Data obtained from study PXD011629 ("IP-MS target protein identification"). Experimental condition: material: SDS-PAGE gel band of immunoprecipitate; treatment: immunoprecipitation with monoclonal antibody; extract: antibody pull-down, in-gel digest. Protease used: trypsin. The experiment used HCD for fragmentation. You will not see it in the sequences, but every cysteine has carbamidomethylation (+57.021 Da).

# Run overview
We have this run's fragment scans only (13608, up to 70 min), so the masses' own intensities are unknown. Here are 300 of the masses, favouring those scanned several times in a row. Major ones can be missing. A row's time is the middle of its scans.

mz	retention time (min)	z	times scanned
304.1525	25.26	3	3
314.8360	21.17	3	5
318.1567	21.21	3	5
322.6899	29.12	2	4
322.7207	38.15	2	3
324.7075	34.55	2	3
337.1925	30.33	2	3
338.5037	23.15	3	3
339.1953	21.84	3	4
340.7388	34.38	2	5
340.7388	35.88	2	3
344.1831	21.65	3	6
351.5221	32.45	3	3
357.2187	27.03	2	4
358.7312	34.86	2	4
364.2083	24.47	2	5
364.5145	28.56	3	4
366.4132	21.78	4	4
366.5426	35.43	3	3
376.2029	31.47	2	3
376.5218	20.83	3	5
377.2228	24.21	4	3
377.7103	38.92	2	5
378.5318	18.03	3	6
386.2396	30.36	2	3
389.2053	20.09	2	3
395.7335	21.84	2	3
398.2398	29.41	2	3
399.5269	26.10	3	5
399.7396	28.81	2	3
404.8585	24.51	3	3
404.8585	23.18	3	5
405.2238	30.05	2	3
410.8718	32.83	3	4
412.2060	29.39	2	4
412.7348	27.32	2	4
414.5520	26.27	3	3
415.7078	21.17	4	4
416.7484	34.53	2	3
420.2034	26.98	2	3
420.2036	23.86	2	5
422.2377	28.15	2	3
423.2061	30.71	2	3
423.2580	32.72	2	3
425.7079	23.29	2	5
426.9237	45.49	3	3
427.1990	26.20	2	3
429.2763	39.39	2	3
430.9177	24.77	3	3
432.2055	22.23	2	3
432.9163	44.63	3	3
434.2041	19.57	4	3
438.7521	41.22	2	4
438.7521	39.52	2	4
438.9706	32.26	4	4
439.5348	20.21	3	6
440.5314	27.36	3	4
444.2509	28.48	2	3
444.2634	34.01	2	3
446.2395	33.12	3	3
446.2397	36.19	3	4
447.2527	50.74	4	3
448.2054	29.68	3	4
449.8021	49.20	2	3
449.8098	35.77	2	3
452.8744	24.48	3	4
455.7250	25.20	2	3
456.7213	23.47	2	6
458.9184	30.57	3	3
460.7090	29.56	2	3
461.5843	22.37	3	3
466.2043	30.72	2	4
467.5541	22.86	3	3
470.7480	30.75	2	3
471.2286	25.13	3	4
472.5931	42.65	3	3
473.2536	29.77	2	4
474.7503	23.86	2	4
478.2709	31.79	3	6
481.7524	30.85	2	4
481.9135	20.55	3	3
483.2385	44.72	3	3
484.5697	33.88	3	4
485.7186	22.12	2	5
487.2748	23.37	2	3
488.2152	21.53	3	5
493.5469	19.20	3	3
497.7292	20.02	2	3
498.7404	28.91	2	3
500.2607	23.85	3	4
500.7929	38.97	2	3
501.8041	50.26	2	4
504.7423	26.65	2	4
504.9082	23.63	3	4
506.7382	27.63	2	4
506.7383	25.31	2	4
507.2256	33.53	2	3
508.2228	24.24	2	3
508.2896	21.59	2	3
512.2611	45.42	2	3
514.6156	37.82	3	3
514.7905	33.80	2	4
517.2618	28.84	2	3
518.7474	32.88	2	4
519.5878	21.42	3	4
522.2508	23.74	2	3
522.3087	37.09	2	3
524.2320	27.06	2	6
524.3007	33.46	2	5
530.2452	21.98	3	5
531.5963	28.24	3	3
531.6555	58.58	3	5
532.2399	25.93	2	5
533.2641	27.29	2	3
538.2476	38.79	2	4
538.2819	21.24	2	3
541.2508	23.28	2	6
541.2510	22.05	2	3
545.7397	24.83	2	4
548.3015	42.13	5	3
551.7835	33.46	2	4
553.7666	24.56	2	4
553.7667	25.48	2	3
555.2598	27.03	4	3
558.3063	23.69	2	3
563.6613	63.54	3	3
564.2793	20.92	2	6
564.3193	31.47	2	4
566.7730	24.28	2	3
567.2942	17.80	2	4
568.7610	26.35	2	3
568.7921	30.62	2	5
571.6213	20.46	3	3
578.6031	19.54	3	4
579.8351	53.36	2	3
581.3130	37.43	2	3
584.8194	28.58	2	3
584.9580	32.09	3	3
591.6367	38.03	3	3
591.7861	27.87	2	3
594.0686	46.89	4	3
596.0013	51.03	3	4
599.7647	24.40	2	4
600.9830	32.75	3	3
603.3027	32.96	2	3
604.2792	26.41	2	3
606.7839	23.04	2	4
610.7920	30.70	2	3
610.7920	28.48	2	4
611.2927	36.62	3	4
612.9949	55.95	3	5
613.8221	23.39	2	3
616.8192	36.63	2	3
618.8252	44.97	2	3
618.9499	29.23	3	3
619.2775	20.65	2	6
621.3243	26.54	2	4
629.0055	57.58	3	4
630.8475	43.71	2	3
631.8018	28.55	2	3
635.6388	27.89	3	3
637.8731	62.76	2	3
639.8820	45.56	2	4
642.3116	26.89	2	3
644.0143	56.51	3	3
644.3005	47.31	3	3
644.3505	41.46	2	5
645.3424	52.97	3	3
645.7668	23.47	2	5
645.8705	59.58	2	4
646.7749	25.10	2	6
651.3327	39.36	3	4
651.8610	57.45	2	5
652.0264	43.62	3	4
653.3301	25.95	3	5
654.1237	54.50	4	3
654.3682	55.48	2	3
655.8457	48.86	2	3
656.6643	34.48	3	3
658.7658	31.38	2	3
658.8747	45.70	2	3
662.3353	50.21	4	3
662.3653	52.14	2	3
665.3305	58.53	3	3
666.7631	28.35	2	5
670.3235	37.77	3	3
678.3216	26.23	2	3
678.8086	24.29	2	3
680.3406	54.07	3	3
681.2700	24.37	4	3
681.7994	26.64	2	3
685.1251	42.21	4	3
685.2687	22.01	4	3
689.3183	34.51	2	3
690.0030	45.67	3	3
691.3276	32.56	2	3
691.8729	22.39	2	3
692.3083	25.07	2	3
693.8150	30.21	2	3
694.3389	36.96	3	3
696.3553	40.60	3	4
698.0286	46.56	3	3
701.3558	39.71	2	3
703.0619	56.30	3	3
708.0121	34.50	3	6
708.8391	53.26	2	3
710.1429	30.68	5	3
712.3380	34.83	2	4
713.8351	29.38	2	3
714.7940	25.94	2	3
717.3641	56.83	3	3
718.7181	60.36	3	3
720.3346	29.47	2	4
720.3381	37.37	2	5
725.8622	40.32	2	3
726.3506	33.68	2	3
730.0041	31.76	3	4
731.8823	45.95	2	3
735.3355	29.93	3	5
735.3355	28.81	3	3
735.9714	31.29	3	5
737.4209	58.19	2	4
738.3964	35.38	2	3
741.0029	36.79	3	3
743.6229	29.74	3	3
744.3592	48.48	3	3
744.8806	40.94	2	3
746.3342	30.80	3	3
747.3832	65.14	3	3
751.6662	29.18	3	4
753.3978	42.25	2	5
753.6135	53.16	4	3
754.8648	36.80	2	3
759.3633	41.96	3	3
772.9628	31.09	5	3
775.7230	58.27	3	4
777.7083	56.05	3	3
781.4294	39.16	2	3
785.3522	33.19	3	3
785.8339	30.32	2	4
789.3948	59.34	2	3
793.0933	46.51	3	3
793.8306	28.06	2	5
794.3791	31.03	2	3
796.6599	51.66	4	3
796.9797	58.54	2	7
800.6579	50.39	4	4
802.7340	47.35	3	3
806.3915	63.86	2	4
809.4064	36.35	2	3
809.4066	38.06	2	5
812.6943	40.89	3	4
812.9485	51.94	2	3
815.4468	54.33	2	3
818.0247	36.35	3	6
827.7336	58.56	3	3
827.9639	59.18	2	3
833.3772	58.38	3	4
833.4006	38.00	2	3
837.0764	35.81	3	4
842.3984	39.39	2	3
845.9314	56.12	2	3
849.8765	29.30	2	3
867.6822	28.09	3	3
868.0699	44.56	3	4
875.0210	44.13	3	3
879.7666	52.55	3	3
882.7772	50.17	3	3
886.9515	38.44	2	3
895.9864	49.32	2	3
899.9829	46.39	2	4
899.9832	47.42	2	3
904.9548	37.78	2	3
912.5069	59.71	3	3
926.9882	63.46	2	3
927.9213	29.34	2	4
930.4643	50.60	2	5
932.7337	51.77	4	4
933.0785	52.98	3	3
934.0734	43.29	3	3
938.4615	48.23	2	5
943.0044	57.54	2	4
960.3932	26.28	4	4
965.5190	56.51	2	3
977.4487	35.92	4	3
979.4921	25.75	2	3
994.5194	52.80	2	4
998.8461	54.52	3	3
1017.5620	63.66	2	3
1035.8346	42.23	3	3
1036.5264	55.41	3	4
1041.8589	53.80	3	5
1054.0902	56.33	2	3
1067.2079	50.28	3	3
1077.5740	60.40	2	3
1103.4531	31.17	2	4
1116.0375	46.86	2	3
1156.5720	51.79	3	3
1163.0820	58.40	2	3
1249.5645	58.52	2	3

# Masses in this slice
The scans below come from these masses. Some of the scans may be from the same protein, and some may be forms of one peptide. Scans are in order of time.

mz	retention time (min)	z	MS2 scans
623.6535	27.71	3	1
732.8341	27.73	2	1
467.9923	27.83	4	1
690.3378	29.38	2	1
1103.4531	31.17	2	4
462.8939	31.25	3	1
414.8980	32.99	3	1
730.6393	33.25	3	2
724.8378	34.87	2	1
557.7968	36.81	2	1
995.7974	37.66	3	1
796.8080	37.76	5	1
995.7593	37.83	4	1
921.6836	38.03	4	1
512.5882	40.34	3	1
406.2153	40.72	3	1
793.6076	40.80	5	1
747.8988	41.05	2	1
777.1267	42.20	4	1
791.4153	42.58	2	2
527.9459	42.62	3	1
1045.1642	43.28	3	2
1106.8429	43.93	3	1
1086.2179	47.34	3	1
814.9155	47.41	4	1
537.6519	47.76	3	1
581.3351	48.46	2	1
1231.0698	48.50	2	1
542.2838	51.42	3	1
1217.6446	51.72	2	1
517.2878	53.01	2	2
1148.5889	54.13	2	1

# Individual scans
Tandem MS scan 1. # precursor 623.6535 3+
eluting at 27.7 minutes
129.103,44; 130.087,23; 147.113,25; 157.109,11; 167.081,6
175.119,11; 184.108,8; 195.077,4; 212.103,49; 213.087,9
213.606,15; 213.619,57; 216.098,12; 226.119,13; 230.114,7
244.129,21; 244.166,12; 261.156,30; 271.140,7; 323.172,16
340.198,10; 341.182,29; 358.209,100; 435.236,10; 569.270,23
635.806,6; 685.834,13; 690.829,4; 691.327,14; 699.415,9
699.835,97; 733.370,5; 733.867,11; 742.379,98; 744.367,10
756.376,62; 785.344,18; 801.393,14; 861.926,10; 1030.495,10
Peak labels: 147.113: y1 +K, 261.156: y2 +N, 358.209: y3 +P, 569.270: b5, 785.344: b7 +TD, 635.806: b11++, 699.835: b13++ +AG, 756.376: b14++ +I, 861.926: b16++ +PN, 129.103: y1-H2O, 130.087: y1-NH3, 244.129: y2-NH3, 340.198: y3-H2O, 341.182: y3-NH3, 690.829: b13-H2O++, 691.327: b13-NH3++, 184.108: int PN-CO, 212.103: int PN
Leading candidate: RPAEDTDRETVAGIPNK [90%]
Source protein: AT-rich interactive domain-containing protein 2 (ARID2, Q68CP9, Homo sapiens)

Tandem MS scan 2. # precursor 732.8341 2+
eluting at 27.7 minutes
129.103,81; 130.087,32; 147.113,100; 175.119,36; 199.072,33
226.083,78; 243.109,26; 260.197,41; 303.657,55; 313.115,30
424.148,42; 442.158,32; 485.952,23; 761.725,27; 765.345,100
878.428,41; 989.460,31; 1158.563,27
Peak labels: 147.113: y1 +K, 260.197: y2 +I, 765.345: y6, 878.428: y7 +I, 243.109: b2 +QN, 129.103: y1-H2O, 130.087: y1-NH3, 989.460: y8-NH3, 1158.563: y10-CH4SO, 226.083: b2-NH3, 313.115: b3-NH3, 442.158: b4-NH3
Leading candidate: QNSEQIDM[Oxidation]QDIK [90%]
Source protein: AT-rich interactive domain-containing protein 2 (ARID2, Q68CP9, Homo sapiens)

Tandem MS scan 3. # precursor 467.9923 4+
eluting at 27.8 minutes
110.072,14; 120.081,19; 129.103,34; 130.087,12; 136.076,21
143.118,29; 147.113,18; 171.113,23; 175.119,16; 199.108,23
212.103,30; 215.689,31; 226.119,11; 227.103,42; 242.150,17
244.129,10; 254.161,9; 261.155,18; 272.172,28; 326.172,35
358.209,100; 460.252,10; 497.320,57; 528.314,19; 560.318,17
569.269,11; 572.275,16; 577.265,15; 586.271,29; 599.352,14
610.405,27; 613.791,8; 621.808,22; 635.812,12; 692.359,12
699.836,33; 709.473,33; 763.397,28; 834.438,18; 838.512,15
The same neutral mass as scan 1, in a different charge state and at about the same time. Shared peaks include scan 1's b5, b11++, b13++, y1, y2 and y3.
Peak labels: 147.113: y1 +K, 261.155: y2 +N, 358.209: y3 +P, 528.314: y5 +GI, 599.352: y6 +A, 254.161: b2 +RP, 569.269: b5 +AED, 586.271: b10++, 635.812: b11++ +V, 699.836: b13++ +AG, 129.103: y1-H2O, 130.087: y1-NH3, 244.129: y2-NH3, 577.265: b10-H2O++, 242.150: int AGI
Leading candidate: RPAEDTDRETVAGIPNK [99%]
Source protein: AT-rich interactive domain-containing protein 2 (ARID2, Q68CP9, Homo sapiens)

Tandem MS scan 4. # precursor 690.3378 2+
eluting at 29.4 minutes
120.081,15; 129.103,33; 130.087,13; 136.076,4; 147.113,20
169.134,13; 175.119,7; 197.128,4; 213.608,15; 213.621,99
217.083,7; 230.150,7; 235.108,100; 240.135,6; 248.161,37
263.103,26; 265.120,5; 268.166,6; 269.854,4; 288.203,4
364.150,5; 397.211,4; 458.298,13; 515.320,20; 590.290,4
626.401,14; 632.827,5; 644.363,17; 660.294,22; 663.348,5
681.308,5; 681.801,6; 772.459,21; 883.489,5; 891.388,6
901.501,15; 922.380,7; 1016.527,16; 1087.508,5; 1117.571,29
Peak labels: 147.113: y1 +K, 248.161: y2 +T, 458.298: y4 +PI, 515.320: y5 +G, 644.363: y6 +E, 772.459: y7 +K, 901.501: y8 +E, 1016.527: y9 +D, 1117.571: y10 +T, 632.827: y11++ +F, 263.103: b2 +DF, 364.150: b3 +T, 922.380: b8, 129.103: y1-H2O, 130.087: y1-NH3, 230.150: y2-H2O, 883.489: y8-H2O, 235.108: a2, 217.083: int TD, 268.166: int GPI, 397.211: int EGPI, 120.081: imm(F)
Leading candidate: DFTDEKEGPITK [99%]
Source protein: AT-rich interactive domain-containing protein 2 (ARID2, Q68CP9, Homo sapiens)

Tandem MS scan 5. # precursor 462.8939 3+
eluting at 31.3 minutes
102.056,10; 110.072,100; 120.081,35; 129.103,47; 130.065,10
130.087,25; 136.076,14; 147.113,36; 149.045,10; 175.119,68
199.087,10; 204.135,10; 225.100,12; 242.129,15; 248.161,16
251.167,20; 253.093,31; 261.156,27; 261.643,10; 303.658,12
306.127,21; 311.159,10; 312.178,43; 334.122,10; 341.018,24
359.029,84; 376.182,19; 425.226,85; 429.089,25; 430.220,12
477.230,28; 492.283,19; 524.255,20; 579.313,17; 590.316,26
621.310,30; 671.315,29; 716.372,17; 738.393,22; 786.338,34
Peak labels: no ion series assigned
Leading candidate: no peptide assigned

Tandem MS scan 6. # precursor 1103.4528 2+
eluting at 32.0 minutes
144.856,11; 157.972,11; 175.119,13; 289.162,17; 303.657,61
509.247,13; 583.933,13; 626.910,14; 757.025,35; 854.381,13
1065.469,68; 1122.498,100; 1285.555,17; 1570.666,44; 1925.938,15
Peak labels: 175.119: y1 +R, 289.162: y3 +GG, 509.247: y5 +GY, 854.381: y10, 1065.469: y13 +PGG, 1122.498: y14 +G, 1285.555: y15 +Y, 1570.666: y19
Leading candidate: NM[Oxidation]GGPYGGGNYGPGGSGGSGGYGGR [90%]
Source protein: Heterogeneous nuclear ribonucleoproteins A2/B1 (HNRNPA2B1, P22626, Homo sapiens)

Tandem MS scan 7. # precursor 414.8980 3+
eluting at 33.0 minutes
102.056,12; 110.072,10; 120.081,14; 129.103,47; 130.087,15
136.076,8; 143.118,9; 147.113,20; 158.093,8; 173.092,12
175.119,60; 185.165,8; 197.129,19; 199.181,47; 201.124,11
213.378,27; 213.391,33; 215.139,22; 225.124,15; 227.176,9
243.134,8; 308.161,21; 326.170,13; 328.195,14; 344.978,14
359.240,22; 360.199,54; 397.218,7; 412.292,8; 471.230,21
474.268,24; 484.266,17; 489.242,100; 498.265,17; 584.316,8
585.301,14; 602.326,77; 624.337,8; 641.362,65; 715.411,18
Peak labels: 175.119: y1 +R, 360.199: y3 +GQ, 489.242: y4 +E, 602.326: y5 +I, 412.292: b4, 641.362: b6 +ND, 158.093: y1-NH3, 471.230: y4-H2O, 584.316: y5-H2O, 585.301: y5-NH3, 624.337: b6-NH3, 215.139: int IE-CO, 225.124: int IE-H2O, 243.134: int IE, 102.056: imm(E)
Leading candidate: KLGINDIEGQR [99%]
Source protein: AT-rich interactive domain-containing protein 2 (ARID2, Q68CP9, Homo sapiens)

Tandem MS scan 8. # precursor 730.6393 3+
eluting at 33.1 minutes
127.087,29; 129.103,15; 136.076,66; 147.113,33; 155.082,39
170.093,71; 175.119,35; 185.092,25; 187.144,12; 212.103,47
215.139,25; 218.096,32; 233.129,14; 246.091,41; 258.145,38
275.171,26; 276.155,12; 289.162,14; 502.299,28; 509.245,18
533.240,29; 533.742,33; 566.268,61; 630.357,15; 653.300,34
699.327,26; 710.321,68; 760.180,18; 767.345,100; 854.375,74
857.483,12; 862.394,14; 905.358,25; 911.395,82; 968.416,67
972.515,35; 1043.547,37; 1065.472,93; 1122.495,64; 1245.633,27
Relative to scan 6, this peptide measures about 15.99 Da lighter. The peaks in common include that scan's y1, y3, y5, y10, y13 and y14.
Peak labels: 175.119: y1 +R, 289.162: y3 +GG, 509.245: y5 +GY, 566.268: y6 +G, 653.300: y7 +S, 710.321: y8 +G, 767.345: y9 +G, 854.375: y10 +S, 911.395: y11 +G, 968.416: y12 +G, 1065.472: y13 +P, 533.240: y13++, 1122.495: y14 +G, 246.091: b2 +NM, 905.358: b10, 218.096: a2, 127.087: int GP-CO, 155.082: int GP, 212.103: int GGP, 136.076: imm(Y), 533.742: y13++ isotope
Leading candidate: NMGGPYGGGNYGPGGSGGSGGYGGR [99%]
Source protein: Heterogeneous nuclear ribonucleoproteins A2/B1 (HNRNPA2B1, P22626, Homo sapiens)

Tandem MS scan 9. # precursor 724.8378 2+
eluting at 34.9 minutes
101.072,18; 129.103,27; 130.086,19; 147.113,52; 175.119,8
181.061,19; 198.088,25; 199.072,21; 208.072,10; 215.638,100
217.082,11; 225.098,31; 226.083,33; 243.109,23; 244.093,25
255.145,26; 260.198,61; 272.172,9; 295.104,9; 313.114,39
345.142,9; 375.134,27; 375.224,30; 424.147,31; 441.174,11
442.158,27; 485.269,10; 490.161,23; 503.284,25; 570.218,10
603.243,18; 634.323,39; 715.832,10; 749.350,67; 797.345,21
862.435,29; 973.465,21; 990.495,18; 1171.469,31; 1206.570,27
Against scan 2, this peptide measures about 15.99 Da lighter. Shared peaks include that scan's b2, y1 and y2. Shifted by that mass: scan 2's y6 to 749.350, y7 to 862.435.
Peak labels: 147.113: y1 +K, 260.198: y2 +I, 375.224: y3 +D, 503.284: y4 +Q, 634.323: y5 +M, 749.350: y6 +D, 862.435: y7 +I, 990.495: y8 +Q, 1206.570: y10 +SE, 243.109: b2 +QN, 129.103: y1-H2O, 130.086: y1-NH3, 485.269: y4-H2O, 973.465: y8-NH3, 225.098: b2-H2O, 226.083: b2-NH3, 313.114: b3-NH3, 441.174: b4-H2O, 442.158: b4-NH3, 570.218: b5-NH3, 797.345: b7-H2O, 1171.469: b10-H2O, 101.072: a1, 715.832: prec-H2O++, 199.072: int SE-H2O, 217.082: int SE, 244.093: int QD, 345.142: int SEQ, 375.134: int DMQ, 490.161: int DMQD
Leading candidate: QNSEQIDMQDIK [99%]
Source protein: AT-rich interactive domain-containing protein 2 (ARID2, Q68CP9, Homo sapiens)

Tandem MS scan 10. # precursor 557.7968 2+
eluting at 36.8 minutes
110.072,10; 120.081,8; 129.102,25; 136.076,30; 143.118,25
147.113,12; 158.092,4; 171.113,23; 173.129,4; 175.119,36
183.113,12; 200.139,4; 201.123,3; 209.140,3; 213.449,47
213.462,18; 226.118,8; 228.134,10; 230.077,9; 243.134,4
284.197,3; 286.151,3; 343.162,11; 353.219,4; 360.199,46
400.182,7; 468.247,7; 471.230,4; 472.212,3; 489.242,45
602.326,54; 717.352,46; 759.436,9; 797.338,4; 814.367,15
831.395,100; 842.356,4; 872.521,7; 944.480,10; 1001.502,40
Relative to scan 7, this peptide measures about 128.09 Da lighter. Shared peaks include that scan's y1, y3, y4 and y5. Shifted by that mass: scan 7's b4 to 284.197 (b3 here).
Peak labels: 175.119: y1 +R, 360.199: y3 +GQ, 489.242: y4 +E, 602.326: y5 +I, 717.352: y6 +D, 831.395: y7 +N, 944.480: y8 +I, 1001.502: y9 +G, 171.113: b2 +LG, 284.197: b3 +I, 158.092: y1-NH3, 286.151: y2-NH3, 471.230: y4-H2O, 472.212: y4-NH3, 814.367: y7-NH3, 143.118: a2, 200.139: int IN-CO, 228.134: int IN, 230.077: int ND, 243.134: int IE, 343.162: int IND, 400.182: int GIND
Leading candidate: LGINDIEGQR [99%]
Source protein: AT-rich interactive domain-containing protein 2 (ARID2, Q68CP9, Homo sapiens)

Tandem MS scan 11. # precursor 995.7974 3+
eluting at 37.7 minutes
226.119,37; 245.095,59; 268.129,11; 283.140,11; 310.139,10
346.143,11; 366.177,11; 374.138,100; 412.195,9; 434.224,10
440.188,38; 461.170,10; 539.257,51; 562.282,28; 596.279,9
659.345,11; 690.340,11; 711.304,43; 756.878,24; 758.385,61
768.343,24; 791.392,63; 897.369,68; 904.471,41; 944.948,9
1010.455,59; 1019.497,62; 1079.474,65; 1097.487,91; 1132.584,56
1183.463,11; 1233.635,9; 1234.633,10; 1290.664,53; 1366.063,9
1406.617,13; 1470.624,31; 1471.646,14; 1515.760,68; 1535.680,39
Peak labels: 434.224: y4, 562.282: y5 +Q, 690.340: y6 +Q, 791.392: y7 +T, 904.471: y8 +I, 1019.497: y9 +D, 1132.584: y10 +L, 1233.635: y11 +T, 1290.664: y12 +G, 1515.760: y14 +PQ, 758.385: y14++, 944.948: y17++ +PM[Oxidation]E, 440.188: b4, 539.257: b5 +V, 596.279: b6 +G, 711.304: b7 +N[Deamidated], 897.369: b9 +GE, 1010.455: b10 +I, 1097.487: b11 +S, 1470.624: b14 +PM[Oxidation]E, 1079.474: b11-H2O, 1406.617: b14-CH4SO, 412.195: a4, 226.119: int PQ, 245.095: int PM[Oxidation], 283.140: int PQG, 374.138: int PM[Oxidation]E, 461.170: int SPM[Oxidation]E, 1234.633: y11 isotope
Leading candidate: TSNHVGN[Deamidated]GEISPM[Oxidation]EPQGTLDITQQDTAK [95%]
Source protein: AT-rich interactive domain-containing protein 2 (ARID2, Q68CP9, Homo sapiens)

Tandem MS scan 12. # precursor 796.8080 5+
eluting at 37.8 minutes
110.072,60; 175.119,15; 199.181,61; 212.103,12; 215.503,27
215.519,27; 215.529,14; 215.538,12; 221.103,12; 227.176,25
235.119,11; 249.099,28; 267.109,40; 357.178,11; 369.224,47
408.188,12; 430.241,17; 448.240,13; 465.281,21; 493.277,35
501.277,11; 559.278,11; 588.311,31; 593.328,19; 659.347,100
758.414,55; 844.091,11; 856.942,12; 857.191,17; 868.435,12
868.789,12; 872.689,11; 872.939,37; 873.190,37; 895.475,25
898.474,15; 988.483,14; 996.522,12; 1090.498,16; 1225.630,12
Peak labels: 175.119: y1 +R, 430.241: y4 +PAS, 501.277: y5 +A, 588.311: y6 +S, 659.347: y7 +A, 758.414: y8 +V, 895.475: y9 +H, 448.240: y9++, 996.522: y10 +T, 1225.630: y12 +TQ, 868.789: y24+++, 227.176: b2 +LI, 493.277: b4 +EH, 988.483: b9, 199.181: a2, 465.281: a4, 235.119: int HP, 249.099: int EH-H2O, 267.109: int EH, 357.178: int EQV, 110.072: imm(H)
Leading candidate: LIEHPSSSHQM[Oxidation]LSEIRPQAIEQVQTQTHVASAPASR [90%]
Source protein: AT-rich interactive domain-containing protein 2 (ARID2, Q68CP9, Homo sapiens)

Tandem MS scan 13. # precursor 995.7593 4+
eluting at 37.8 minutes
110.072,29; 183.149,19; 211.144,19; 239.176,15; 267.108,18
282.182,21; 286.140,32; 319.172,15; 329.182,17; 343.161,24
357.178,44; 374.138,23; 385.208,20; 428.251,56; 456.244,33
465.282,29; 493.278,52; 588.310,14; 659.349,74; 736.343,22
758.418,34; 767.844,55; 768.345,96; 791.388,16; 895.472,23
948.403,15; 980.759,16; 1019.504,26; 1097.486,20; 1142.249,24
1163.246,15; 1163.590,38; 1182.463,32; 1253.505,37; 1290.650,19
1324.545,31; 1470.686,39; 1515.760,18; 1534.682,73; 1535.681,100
Same neutral mass as scan 12, in a different charge state and at about the same time. Shared peaks include scan 12's b4, y6, y7, y8 and y9.
Peak labels: 588.310: y6, 659.349: y7 +A, 758.418: y8 +V, 895.472: y9 +H, 1163.246: y32+++, 493.278: b4, 286.140: y6-NH3++, 465.282: a4, 329.182: int VQT, 357.178: int EQV, 110.072: imm(H), 1163.590: y32+++ isotope
Leading candidate: LIEHPSSSHQM[Oxidation]LSEIRPQAIEQVQTQTHVASAPASR [60%]
Source protein: AT-rich interactive domain-containing protein 2 (ARID2, Q68CP9, Homo sapiens), if the peptide is right

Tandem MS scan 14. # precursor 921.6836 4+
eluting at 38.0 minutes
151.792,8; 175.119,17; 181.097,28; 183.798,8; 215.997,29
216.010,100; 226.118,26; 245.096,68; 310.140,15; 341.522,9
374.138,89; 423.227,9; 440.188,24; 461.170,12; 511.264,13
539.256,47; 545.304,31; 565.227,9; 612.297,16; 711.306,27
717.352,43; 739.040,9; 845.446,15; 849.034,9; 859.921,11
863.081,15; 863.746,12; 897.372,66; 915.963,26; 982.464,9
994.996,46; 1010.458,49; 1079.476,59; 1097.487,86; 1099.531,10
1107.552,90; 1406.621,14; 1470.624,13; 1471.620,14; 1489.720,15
Relative to scan 11, this peptide measures about 698.33 Da heavier. The peaks in common include scan 11's b4, b5, b7, b9, b10, b11 and b14. Shifted by that mass, divided by the ion's charge: that scan's y7 to 1489.720 (y13 here), y14++ to 1107.552 (y20++ here).
Peak labels: 175.119: y1 +R, 545.304: y4 +QLE, 717.352: y6 +GD, 845.446: y7 +K, 423.227: y7++, 1489.720: y13, 915.963: y16++ +LDI, 994.996: y18++ +GT, 1107.552: y20++ +PQ, 863.081: y23+++ +PM[Oxidation]E, 440.188: b4, 539.256: b5 +V, 711.306: b7 +GN[Deamidated], 897.372: b9 +GE, 1010.458: b10 +I, 1097.487: b11 +S, 1470.624: b14 +PM[Oxidation]E, 1079.476: b11-H2O, 1406.621: b14-CH4SO, 511.264: a5, 982.464: a10, 226.118: int PQ, 245.096: int PM[Oxidation], 374.138: int PM[Oxidation]E, 461.170: int SPM[Oxidation]E, 612.297: int PQGTLD, 1471.620: b14 isotope
Leading candidate: TSNHVGN[Deamidated]GEISPM[Oxidation]EPQGTLDITQQDTAKGDQLER [85%]
Source protein: AT-rich interactive domain-containing protein 2 (ARID2, Q68CP9, Homo sapiens)

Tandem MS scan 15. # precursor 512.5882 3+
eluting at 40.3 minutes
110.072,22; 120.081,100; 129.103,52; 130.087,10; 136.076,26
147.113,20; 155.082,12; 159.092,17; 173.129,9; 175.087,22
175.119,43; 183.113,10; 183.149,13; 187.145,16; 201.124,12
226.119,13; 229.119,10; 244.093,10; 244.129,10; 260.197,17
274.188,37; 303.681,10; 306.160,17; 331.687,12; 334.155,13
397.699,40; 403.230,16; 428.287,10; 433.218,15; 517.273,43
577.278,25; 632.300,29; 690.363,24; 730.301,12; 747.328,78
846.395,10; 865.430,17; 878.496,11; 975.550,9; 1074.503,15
Peak labels: 175.119: y1 +R, 274.188: y2 +V, 403.230: y3 +E, 517.273: y4 +N, 632.300: y5 +D, 747.328: y6 +D, 846.395: y7 +V, 1074.503: y9 +DI, 334.155: b2 +FW, 577.278: b4 +KD, 690.363: b5 +I, 730.301: y6-NH3, 306.160: a2, 201.124: int DI-CO, 229.119: int DI, 244.093: int NE, 244.129: int KD, 120.081: imm(F), 159.092: imm(W)
Leading candidate: FWKDIVDDNEVR [99%]
Source protein: AT-rich interactive domain-containing protein 2 (ARID2, Q68CP9, Homo sapiens)

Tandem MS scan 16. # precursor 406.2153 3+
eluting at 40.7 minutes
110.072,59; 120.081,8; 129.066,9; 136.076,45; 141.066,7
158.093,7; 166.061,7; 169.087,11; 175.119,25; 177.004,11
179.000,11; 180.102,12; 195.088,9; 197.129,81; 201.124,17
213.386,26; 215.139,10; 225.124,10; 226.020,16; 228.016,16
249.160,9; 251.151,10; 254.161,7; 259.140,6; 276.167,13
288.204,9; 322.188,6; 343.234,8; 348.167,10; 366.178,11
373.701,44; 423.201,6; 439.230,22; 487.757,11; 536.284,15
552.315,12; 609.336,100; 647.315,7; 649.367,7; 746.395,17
Peak labels: 175.119: y1 +R, 276.167: y2 +T, 439.230: y3 +Y, 552.315: y4 +L, 609.336: y5 +G, 746.395: y6 +H, 373.701: y6++, 487.757: y8++ +DL, 158.093: y1-NH3, 259.140: y2-NH3, 225.124: b2-H2O, 647.315: b6-H2O, 215.139: a2, 195.088: int HG, 251.151: int LH, 366.178: int DLH, 423.201: int DLHG, 110.072: imm(H), 136.076: imm(Y)
Leading candidate: ELDLHGLYTR [99%]
Source protein: AT-rich interactive domain-containing protein 2 (ARID2, Q68CP9, Homo sapiens)

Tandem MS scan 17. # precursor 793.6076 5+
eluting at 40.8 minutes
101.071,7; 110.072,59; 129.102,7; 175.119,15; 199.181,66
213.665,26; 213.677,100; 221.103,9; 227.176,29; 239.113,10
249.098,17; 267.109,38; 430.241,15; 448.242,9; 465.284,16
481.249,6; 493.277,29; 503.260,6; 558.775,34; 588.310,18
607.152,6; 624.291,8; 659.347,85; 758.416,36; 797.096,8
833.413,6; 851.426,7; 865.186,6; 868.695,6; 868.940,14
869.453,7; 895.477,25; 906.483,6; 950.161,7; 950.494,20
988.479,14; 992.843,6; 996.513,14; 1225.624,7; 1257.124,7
Compared with scan 12, the neutral mass is about 16.00 Da lighter. Shared peaks include scan 12's y4, y6, y7, y8, y9, y9++, y10 and y12.
Peak labels: 175.119: y1 +R, 430.241: y4 +PAS, 588.310: y6 +SA, 659.347: y7 +A, 758.416: y8 +V, 895.477: y9 +H, 448.242: y9++, 996.513: y10 +T, 1225.624: y12 +TQ, 906.483: y25+++, 950.161: y26+++ +M, 992.843: y27+++ +Q, 227.176: b2 +LI, 493.277: b4 +EH, 851.426: b8, 988.479: b9 +H, 558.775: b10++ +Q, 624.291: b11++ +M, 833.413: b8-H2O, 199.181: a2, 465.284: a4, 221.103: int TH-H2O, 239.113: int TH, 249.098: int EH-H2O, 267.109: int EH, 101.071: imm(Q), 110.072: imm(H), 950.494: y26+++ isotope
Leading candidate: LIEHPSSSHQMLSEIRPQAIEQVQTQTHVASAPASR [90%]
Source protein: AT-rich interactive domain-containing protein 2 (ARID2, Q68CP9, Homo sapiens)

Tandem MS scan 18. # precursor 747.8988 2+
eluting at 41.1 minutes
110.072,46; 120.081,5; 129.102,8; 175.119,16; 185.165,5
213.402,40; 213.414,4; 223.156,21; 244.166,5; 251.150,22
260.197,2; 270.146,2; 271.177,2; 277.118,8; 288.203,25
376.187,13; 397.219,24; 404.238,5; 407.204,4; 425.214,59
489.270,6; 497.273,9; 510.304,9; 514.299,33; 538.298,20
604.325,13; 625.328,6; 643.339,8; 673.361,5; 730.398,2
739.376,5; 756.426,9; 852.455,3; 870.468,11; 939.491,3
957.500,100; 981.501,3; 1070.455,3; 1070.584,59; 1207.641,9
Peak labels: 175.119: y1 +R, 288.203: y2 +L, 514.299: y4 +PE, 643.339: y5 +E, 756.426: y6 +L, 870.468: y7 +N, 957.500: y8 +S, 1070.584: y9 +I, 1207.641: y10 +H, 604.325: y10++, 425.214: b4, 538.298: b5 +I, 625.328: b6 +S, 739.376: b7 +N, 852.455: b8 +L, 981.501: b9 +E, 271.177: y2-NH3, 497.273: y4-NH3, 939.491: y8-H2O, 270.146: b3-H2O, 407.204: b4-H2O, 397.219: a4, 510.304: a5, 223.156: int IH-CO, 251.150: int IH, 110.072: imm(H)
Leading candidate: SSIHISNLEPELR [99%]
Source protein: Sideroflexin-3 (SFXN3, Q9BWM7, Homo sapiens)

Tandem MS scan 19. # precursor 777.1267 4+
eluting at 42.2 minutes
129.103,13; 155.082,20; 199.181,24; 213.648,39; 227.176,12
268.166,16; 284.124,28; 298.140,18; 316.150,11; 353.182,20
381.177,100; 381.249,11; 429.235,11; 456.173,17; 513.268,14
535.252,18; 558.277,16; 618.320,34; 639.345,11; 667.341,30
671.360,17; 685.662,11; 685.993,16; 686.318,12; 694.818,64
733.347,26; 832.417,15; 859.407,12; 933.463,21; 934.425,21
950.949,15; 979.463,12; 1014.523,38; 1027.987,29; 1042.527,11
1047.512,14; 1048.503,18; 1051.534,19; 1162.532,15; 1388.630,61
Peak labels: 618.320: y5, 733.347: y6 +D, 832.417: y7 +V, 933.463: y8 +T, 1162.532: y10 +ND, 1388.630: y12 +PE, 694.818: y12++, 950.949: y17++, 979.463: y18++ +G, 1027.987: y19++ +P, 685.662: y19+++, 227.176: b2 +LL, 429.235: b4 +DS, 671.360: b6 +LE, 1051.534: b10, 129.103: y1-H2O, 199.181: a2, 155.082: int PG, 284.124: int PGE, 298.140: int LDS-H2O, 316.150: int LDS, 381.177: int EPPG, 456.173: int PEND, 513.268: int PSTNI, 535.252: int PPGEPG, 685.993: y19+++ isotope
Leading candidate: LLDSLEPPGEPGPSTNIPENDTVDGREEK [90%]
Source protein: Protein TFG (TFG, Q92734, Homo sapiens)

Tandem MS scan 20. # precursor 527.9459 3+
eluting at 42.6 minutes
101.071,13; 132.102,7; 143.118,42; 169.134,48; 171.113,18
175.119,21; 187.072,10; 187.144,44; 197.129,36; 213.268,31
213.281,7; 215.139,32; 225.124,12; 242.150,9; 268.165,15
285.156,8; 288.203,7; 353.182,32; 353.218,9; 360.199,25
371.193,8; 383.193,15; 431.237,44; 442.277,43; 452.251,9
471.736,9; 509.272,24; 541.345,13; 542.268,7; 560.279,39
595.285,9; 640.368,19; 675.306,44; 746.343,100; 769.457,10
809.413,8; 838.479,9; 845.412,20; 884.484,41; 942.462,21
Peak labels: 175.119: y1 +R, 360.199: y3 +GQ, 431.237: y4 +A, 560.279: y5 +E, 675.306: y6 +D, 746.343: y7 +A, 845.412: y8 +V, 942.462: y9 +P, 471.736: y9++, 371.193: b3 +ELQ, 640.368: b6 +VGI, 542.268: y5-H2O, 225.124: b2-H2O, 353.182: b3-H2O, 452.251: b4-H2O, 509.272: b5-H2O, 215.139: a2, 143.118: int GI-CO, 169.134: int PV-CO, 171.113: int GI, 187.072: int AD, 197.129: int PV, 242.150: int LQ, 268.165: int GIP, 285.156: int QVG, 383.193: int PVAD, 101.071: imm(Q)
Leading candidate: ELQVGIPVADEAGQR [99%]
Source protein: Sideroflexin-3 (SFXN3, Q9BWM7, Homo sapiens)

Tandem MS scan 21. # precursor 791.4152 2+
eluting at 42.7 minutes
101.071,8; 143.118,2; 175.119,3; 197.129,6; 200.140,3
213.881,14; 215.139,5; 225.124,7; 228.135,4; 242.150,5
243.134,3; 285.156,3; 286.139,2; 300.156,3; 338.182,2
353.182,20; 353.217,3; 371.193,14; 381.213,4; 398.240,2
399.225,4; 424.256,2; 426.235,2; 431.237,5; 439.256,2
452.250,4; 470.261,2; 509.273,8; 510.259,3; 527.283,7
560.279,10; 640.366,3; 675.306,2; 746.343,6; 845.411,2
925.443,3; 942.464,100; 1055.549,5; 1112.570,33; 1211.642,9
The same neutral mass as scan 20, at another charge and at about the same time. Recurring here: that scan's b6, y1, y4, y5, y6, y7, y8 and y9.
Peak labels: 175.119: y1 +R, 431.237: y4 +AGQ, 560.279: y5 +E, 675.306: y6 +D, 746.343: y7 +A, 845.411: y8 +V, 942.464: y9 +P, 1055.549: y10 +I, 1112.570: y11 +G, 1211.642: y12 +V, 243.134: b2 +EL, 371.193: b3 +Q, 470.261: b4 +V, 527.283: b5 +G, 640.366: b6 +I, 925.443: y9-NH3, 225.124: b2-H2O, 353.182: b3-H2O, 452.250: b4-H2O, 509.273: b5-H2O, 510.259: b5-NH3, 215.139: a2, 197.129: int PV, 200.140: int QV-CO, 228.135: int QV, 242.150: int LQ, 285.156: int QVG, 286.139: int VAD, 398.240: int LQVG, 101.071: imm(Q)
Leading candidate: ELQVGIPVADEAGQR [99%]
Source protein: Sideroflexin-3 (SFXN3, Q9BWM7, Homo sapiens)

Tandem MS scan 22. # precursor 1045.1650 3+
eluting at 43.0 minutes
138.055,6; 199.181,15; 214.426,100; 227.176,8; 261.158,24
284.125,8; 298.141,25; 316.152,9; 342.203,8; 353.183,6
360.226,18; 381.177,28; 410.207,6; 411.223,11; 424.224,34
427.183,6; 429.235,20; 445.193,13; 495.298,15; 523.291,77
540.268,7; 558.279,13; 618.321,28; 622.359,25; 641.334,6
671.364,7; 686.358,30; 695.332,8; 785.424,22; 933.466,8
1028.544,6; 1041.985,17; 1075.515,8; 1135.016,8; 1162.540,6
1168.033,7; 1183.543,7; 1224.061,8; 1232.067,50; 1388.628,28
Peak labels: 618.321: y5, 933.466: y8 +TVD, 1162.540: y10 +ND, 1388.628: y12 +PE, 1041.985: y19++, 1135.016: y21++ +GE, 1183.543: y22++ +P, 1232.067: y23++ +P, 227.176: b2 +LL, 342.203: b3 +D, 429.235: b4 +S, 671.364: b6 +LE, 411.223: b4-H2O, 199.181: a2, 284.125: int PGE, 298.141: int LDS-H2O, 316.152: int LDS, 381.177: int EPPG, 445.193: int DSLE
Leading candidate: LLDSLEPPGEPGPS[Formyl]TNIPENDTVDGREEK [25%]; alternatively LLDSLEPPGEPGPST[Formyl]NIPENDTVDGREEK [10%]
The fragments leave the site open.
Source protein: Protein TFG (TFG, Q92734, Homo sapiens), if the peptide is right

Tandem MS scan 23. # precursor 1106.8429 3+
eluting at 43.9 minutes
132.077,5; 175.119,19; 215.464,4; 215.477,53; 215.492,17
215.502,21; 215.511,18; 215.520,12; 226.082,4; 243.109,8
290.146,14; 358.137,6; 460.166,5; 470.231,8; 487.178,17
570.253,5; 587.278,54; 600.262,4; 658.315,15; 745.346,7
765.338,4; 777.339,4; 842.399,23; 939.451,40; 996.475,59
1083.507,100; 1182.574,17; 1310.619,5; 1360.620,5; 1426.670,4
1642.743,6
Peak labels: 175.119: y1 +R, 290.146: y2 +D, 587.278: y5 +PAE, 658.315: y6 +A, 745.346: y7 +S, 939.451: y9 +PP, 470.231: y9++, 996.475: y10 +G, 1083.507: y11 +S, 1182.574: y12 +V, 243.109: b2 +NQ, 358.137: b3 +D, 487.178: b4 +E, 600.262: b5 +I, 842.399: b7 +NK, 1360.620: b12, 570.253: y5-NH3, 226.082: b2-NH3, 460.166: int TDDQ
Leading candidate: NQDEINKNVM[Oxidation]SAFGLTDDQVSGPPSAPAEDR [99%]
Source protein: Protein TFG (TFG, Q92734, Homo sapiens)

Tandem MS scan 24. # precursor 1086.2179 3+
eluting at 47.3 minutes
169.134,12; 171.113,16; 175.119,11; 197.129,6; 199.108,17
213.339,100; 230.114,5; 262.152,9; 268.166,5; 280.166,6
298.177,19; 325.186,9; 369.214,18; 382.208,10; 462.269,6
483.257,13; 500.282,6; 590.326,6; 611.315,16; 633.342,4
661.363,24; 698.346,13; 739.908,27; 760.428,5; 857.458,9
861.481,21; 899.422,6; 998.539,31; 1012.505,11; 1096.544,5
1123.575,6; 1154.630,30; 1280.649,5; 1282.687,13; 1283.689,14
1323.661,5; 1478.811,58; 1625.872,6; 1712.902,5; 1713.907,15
Peak labels: 175.119: y1 +R, 262.152: y2 +S, 462.269: y4 +TV, 590.326: y5 +Q, 661.363: y6 +A, 760.428: y7 +V, 861.481: y8 +T, 998.539: y9 +H, 1154.630: y11 +GV, 1282.687: y12 +Q, 1478.811: y14 +PV, 739.908: y14++, 1625.872: y15 +F, 1712.902: y16 +S, 1323.661: y25++, 199.108: b2 +TP, 298.177: b3 +V, 369.214: b4 +A, 483.257: b5 +N, 611.315: b6 +Q, 698.346: b7 +S, 899.422: b9 +SN, 1012.505: b10 +L, 280.166: b3-H2O, 171.113: a2, 169.134: int PV-CO, 197.129: int PV, 230.114: int TQ, 268.166: int PVA, 325.186: int PVQ, 382.208: int PVAN, 1283.689: y12 isotope
Leading candidate: TPVANQSSNLTATQMSFPVQGVHTVAQTVSR [99%]
Source protein: AT-rich interactive domain-containing protein 2 (ARID2, Q68CP9, Homo sapiens)

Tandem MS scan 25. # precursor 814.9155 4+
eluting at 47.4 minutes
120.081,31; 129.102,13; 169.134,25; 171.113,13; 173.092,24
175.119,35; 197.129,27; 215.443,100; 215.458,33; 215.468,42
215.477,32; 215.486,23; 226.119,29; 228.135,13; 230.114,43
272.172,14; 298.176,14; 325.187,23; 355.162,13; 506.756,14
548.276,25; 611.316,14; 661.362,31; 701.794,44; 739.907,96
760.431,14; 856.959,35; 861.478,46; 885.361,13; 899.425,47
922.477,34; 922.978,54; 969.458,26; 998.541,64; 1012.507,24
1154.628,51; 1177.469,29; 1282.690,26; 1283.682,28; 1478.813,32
The same neutral mass as scan 24, in a different charge state and at about the same time. Recurring here: that scan's y6, y7, y8, y9, y11, y12, y14 and y14++.
Peak labels: 175.119: y1 +R, 661.362: y6, 760.431: y7 +V, 861.478: y8 +T, 998.541: y9 +H, 1154.628: y11 +GV, 1282.690: y12 +Q, 1478.813: y14 +PV, 739.907: y14++, 856.959: y16++ +SF, 922.477: y17++ +M, 298.176: b3 +TPV, 611.316: b6 +ANQ, 899.425: b9 +SSN, 1012.507: b10 +L, 171.113: a2, 169.134: int PV-CO, 173.092: int TA, 197.129: int PV, 228.135: int NL, 230.114: int TQ, 325.187: int PVQ, 120.081: imm(F), 922.978: y17++ isotope
Leading candidate: TPVANQSSNLTATQMSFPVQGVHTVAQTVSR [90%]
Source protein: AT-rich interactive domain-containing protein 2 (ARID2, Q68CP9, Homo sapiens)

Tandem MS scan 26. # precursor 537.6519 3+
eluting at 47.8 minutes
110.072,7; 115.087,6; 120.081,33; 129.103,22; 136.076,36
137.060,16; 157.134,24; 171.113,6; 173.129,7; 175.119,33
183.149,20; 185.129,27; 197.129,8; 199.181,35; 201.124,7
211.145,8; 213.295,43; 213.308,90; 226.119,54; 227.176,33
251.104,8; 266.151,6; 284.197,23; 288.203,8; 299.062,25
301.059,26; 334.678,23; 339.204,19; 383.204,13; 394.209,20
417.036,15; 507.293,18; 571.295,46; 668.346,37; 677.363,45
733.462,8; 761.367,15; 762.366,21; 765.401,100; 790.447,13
Peak labels: 175.119: y1 +R, 571.295: y5, 668.346: y6 +P, 334.678: y6++, 765.401: y7 +P, 383.204: y7++, 227.176: b2 +LI, 733.462: b7, 199.181: a2, 266.151: int PAP, 339.204: int PQI, 394.209: int PAPQ, 507.293: int PAPQI
Leading candidate: LILPAPQIPPPNNAR [90%]
Source protein: AT-rich interactive domain-containing protein 2 (ARID2, Q68CP9, Homo sapiens)

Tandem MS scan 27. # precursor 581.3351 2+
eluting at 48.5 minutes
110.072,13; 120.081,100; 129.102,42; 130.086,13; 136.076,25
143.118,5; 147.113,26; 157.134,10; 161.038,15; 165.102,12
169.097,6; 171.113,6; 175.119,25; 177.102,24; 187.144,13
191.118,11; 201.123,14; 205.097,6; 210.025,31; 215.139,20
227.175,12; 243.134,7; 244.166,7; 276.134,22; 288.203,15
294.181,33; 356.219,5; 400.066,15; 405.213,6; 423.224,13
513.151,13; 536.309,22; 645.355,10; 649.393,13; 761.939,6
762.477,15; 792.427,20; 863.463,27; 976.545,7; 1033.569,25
Peak labels: 175.119: y1 +R, 288.203: y2 +L, 645.355: y5 +LDE, 792.427: y6 +F, 863.463: y7 +A, 976.545: y8 +L, 1033.569: y9 +G, 169.097: b2-NH3, 120.081: imm(F)
Leading candidate: KGLAFLDELR [99%]
Source protein: AT-rich interactive domain-containing protein 2 (ARID2, Q68CP9, Homo sapiens)

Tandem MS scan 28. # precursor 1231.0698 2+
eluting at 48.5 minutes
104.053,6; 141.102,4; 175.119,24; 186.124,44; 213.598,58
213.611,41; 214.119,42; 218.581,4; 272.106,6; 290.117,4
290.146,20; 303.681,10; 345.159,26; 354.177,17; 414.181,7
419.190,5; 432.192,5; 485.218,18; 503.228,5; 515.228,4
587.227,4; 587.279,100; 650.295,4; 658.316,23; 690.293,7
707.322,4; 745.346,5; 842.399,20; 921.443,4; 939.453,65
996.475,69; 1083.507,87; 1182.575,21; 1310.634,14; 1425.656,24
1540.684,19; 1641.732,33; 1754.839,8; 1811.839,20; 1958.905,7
Compared with scan 23, the neutral mass is about 857.38 Da lighter. The peaks in common include scan 23's y2, y5, y6, y7, y9, y10, y11 and y12. Shifted by that mass: scan 23's b12 to 503.228 (b5 here).
Peak labels: 175.119: y1 +R, 290.146: y2 +D, 419.190: y3 +E, 587.279: y5 +PA, 658.316: y6 +A, 745.346: y7 +S, 842.399: y8 +P, 939.453: y9 +P, 996.475: y10 +G, 1083.507: y11 +S, 1182.575: y12 +V, 1310.634: y13 +Q, 1425.656: y14 +D, 1540.684: y15 +D, 1641.732: y16 +T, 1811.839: y18 +GL, 1958.905: y19 +F, 214.119: b2 +NV, 345.159: b3 +M, 432.192: b4 +S, 503.228: b5 +A, 650.295: b6 +F, 707.322: b7 +G, 921.443: b9 +LT, 414.181: b4-H2O, 485.218: b5-H2O, 690.293: b7-NH3, 186.124: a2, 272.106: int MSA-H2O, 290.117: int MSA, 104.053: imm(M)
Leading candidate: NVMSAFGLTDDQVSGPPSAPAEDR [99%]
Source protein: Protein TFG (TFG, Q92734, Homo sapiens)

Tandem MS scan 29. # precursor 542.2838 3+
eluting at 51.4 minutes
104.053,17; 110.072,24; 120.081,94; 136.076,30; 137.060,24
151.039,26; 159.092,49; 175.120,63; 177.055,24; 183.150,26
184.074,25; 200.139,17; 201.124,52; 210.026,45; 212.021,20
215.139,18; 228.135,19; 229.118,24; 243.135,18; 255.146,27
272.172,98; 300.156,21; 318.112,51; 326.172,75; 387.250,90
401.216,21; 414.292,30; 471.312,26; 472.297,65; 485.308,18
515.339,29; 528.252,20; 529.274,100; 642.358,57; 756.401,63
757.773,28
Peak labels: 175.120: y1 +R, 272.172: y2 +P, 401.216: y3 +E, 529.274: y4 +Q, 642.358: y5 +I, 756.401: y6 +N, 318.112: b3 +MGE, 528.252: b5 +LP, 255.146: y2-NH3, 300.156: int GEL, 326.172: int PLD, 104.053: imm(M)
Leading candidate: MGELPLDINIQEPR [99%]
Source protein: Sideroflexin-3 (SFXN3, Q9BWM7, Homo sapiens)

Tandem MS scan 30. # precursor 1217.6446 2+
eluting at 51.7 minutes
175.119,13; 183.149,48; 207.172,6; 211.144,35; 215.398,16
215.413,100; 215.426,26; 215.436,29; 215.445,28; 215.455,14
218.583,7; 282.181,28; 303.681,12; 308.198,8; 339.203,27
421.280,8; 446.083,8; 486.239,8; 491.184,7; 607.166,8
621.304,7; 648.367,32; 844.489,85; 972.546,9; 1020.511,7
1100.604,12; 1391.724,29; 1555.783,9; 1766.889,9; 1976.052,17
Peak labels: 175.119: y1 +R, 648.367: y6, 844.489: y8 +PV, 972.546: y9 +Q, 1100.604: y10 +Q, 1391.724: y12 +YQ, 1020.511: y17++, 282.181: b3 +AIP, 308.198: int PLP, 339.203: int PIQ, 421.280: int IPLP, 486.239: int PIQM[Oxidation]
Leading candidate: AIPLPIQM[Oxidation]YYQQQPVSTSVVR [90%]
Source protein: AT-rich interactive domain-containing protein 2 (ARID2, Q68CP9, Homo sapiens)

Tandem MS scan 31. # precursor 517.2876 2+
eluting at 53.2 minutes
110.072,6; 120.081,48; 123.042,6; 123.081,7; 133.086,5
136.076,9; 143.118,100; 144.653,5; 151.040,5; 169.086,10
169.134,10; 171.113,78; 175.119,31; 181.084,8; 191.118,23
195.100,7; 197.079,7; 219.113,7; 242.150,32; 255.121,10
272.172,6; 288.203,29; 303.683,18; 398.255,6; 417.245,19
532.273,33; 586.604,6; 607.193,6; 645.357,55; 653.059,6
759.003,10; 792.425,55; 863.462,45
Relative to scan 27, this peptide measures about 128.10 Da lighter. Shared peaks include scan 27's y1, y2, y5, y6 and y7.
Peak labels: 175.119: y1 +R, 288.203: y2 +L, 417.245: y3 +E, 532.273: y4 +D, 645.357: y5 +L, 792.425: y6 +F, 863.462: y7 +A, 171.113: b2 +GL, 242.150: b3 +A, 143.118: a2, 191.118: int AF-CO, 219.113: int AF, 120.081: imm(F)
Leading candidate: GLAFLDELR [99%]
Source protein: AT-rich interactive domain-containing protein 2 (ARID2, Q68CP9, Homo sapiens)

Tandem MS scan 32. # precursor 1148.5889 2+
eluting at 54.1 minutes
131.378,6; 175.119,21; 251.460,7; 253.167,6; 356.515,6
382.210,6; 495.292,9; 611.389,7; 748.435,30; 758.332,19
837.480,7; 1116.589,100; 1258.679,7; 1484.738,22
Peak labels: no ion series assigned
Leading candidate: unknown

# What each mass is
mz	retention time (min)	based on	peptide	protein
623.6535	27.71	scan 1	RPAEDTDRETVAGIPNK	ARID2
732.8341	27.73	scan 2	QNSEQIDM[Oxidation]QDIK	ARID2
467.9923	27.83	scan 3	RPAEDTDRETVAGIPNK	ARID2
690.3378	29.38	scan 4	DFTDEKEGPITK	ARID2
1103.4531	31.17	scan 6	NM[Oxidation]GGPYGGGNYGPGGSGGSGGYGGR	HNRNPA2B1
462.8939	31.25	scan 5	not assigned	-
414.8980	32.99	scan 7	KLGINDIEGQR	ARID2
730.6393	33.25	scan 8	NMGGPYGGGNYGPGGSGGSGGYGGR	HNRNPA2B1
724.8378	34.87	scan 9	QNSEQIDMQDIK	ARID2
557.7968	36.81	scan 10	LGINDIEGQR	ARID2
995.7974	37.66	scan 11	TSNHVGN[Deamidated]GEISPM[Oxidation]EPQGTLDITQQDTAK	ARID2
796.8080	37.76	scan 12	LIEHPSSSHQM[Oxidation]LSEIRPQAIEQVQTQTHVASAPASR	ARID2
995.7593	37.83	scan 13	LIEHPSSSHQM[Oxidation]LSEIRPQAIEQVQTQTHVASAPASR (uncertain)	ARID2, if the peptide is right
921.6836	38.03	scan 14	TSNHVGN[Deamidated]GEISPM[Oxidation]EPQGTLDITQQDTAKGDQLER	ARID2
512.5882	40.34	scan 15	FWKDIVDDNEVR	ARID2
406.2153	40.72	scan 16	ELDLHGLYTR	ARID2
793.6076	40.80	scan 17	LIEHPSSSHQMLSEIRPQAIEQVQTQTHVASAPASR	ARID2
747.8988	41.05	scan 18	SSIHISNLEPELR	SFXN3
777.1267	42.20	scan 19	LLDSLEPPGEPGPSTNIPENDTVDGREEK	TFG
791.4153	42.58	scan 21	ELQVGIPVADEAGQR	SFXN3
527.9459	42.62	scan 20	ELQVGIPVADEAGQR	SFXN3
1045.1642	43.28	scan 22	LLDSLEPPGEPGPS[Formyl]TNIPENDTVDGREEK (only a guess)	TFG, if the peptide is right
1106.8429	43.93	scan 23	NQDEINKNVM[Oxidation]SAFGLTDDQVSGPPSAPAEDR	TFG
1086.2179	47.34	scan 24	TPVANQSSNLTATQMSFPVQGVHTVAQTVSR	ARID2
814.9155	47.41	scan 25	TPVANQSSNLTATQMSFPVQGVHTVAQTVSR	ARID2
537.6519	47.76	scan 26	LILPAPQIPPPNNAR	ARID2
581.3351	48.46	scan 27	KGLAFLDELR	ARID2
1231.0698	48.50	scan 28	NVMSAFGLTDDQVSGPPSAPAEDR	TFG
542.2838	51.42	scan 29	MGELPLDINIQEPR	SFXN3
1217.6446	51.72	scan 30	AIPLPIQM[Oxidation]YYQQQPVSTSVVR	ARID2
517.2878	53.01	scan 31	GLAFLDELR	ARID2
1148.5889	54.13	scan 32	not assigned	-

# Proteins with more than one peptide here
- Scans 1, 2, 3, 4, 7, 9, 10, 11, 12, 14, 15, 16, 17, 24, 25, 26, 27, 30 and 31: 15 peptides of AT-rich interactive domain-containing protein 2 (ARID2, Q68CP9, Homo sapiens). These scans cover residues 15-24, 44-53, 236-247, 275-285, 467-502, 603-623, 653-683, 1077-1091, 1339-1350, 1381-1414, 1517-1533 and 1755-1766 of its 1835 residues. Scan 13 may belong here too.
- Scans 18, 20, 21 and 29: 3 peptides of Sideroflexin-3 (SFXN3, Q9BWM7, Homo sapiens). These scans cover residues 1-14, 199-213 and 290-302 of its 321 residues.
- Scans 19, 23 and 28: 3 peptides of Protein TFG (TFG, Q92734, Homo sapiens). These scans cover residues 119-147 and 173-203 of its 400 residues. Scan 22 may belong here too.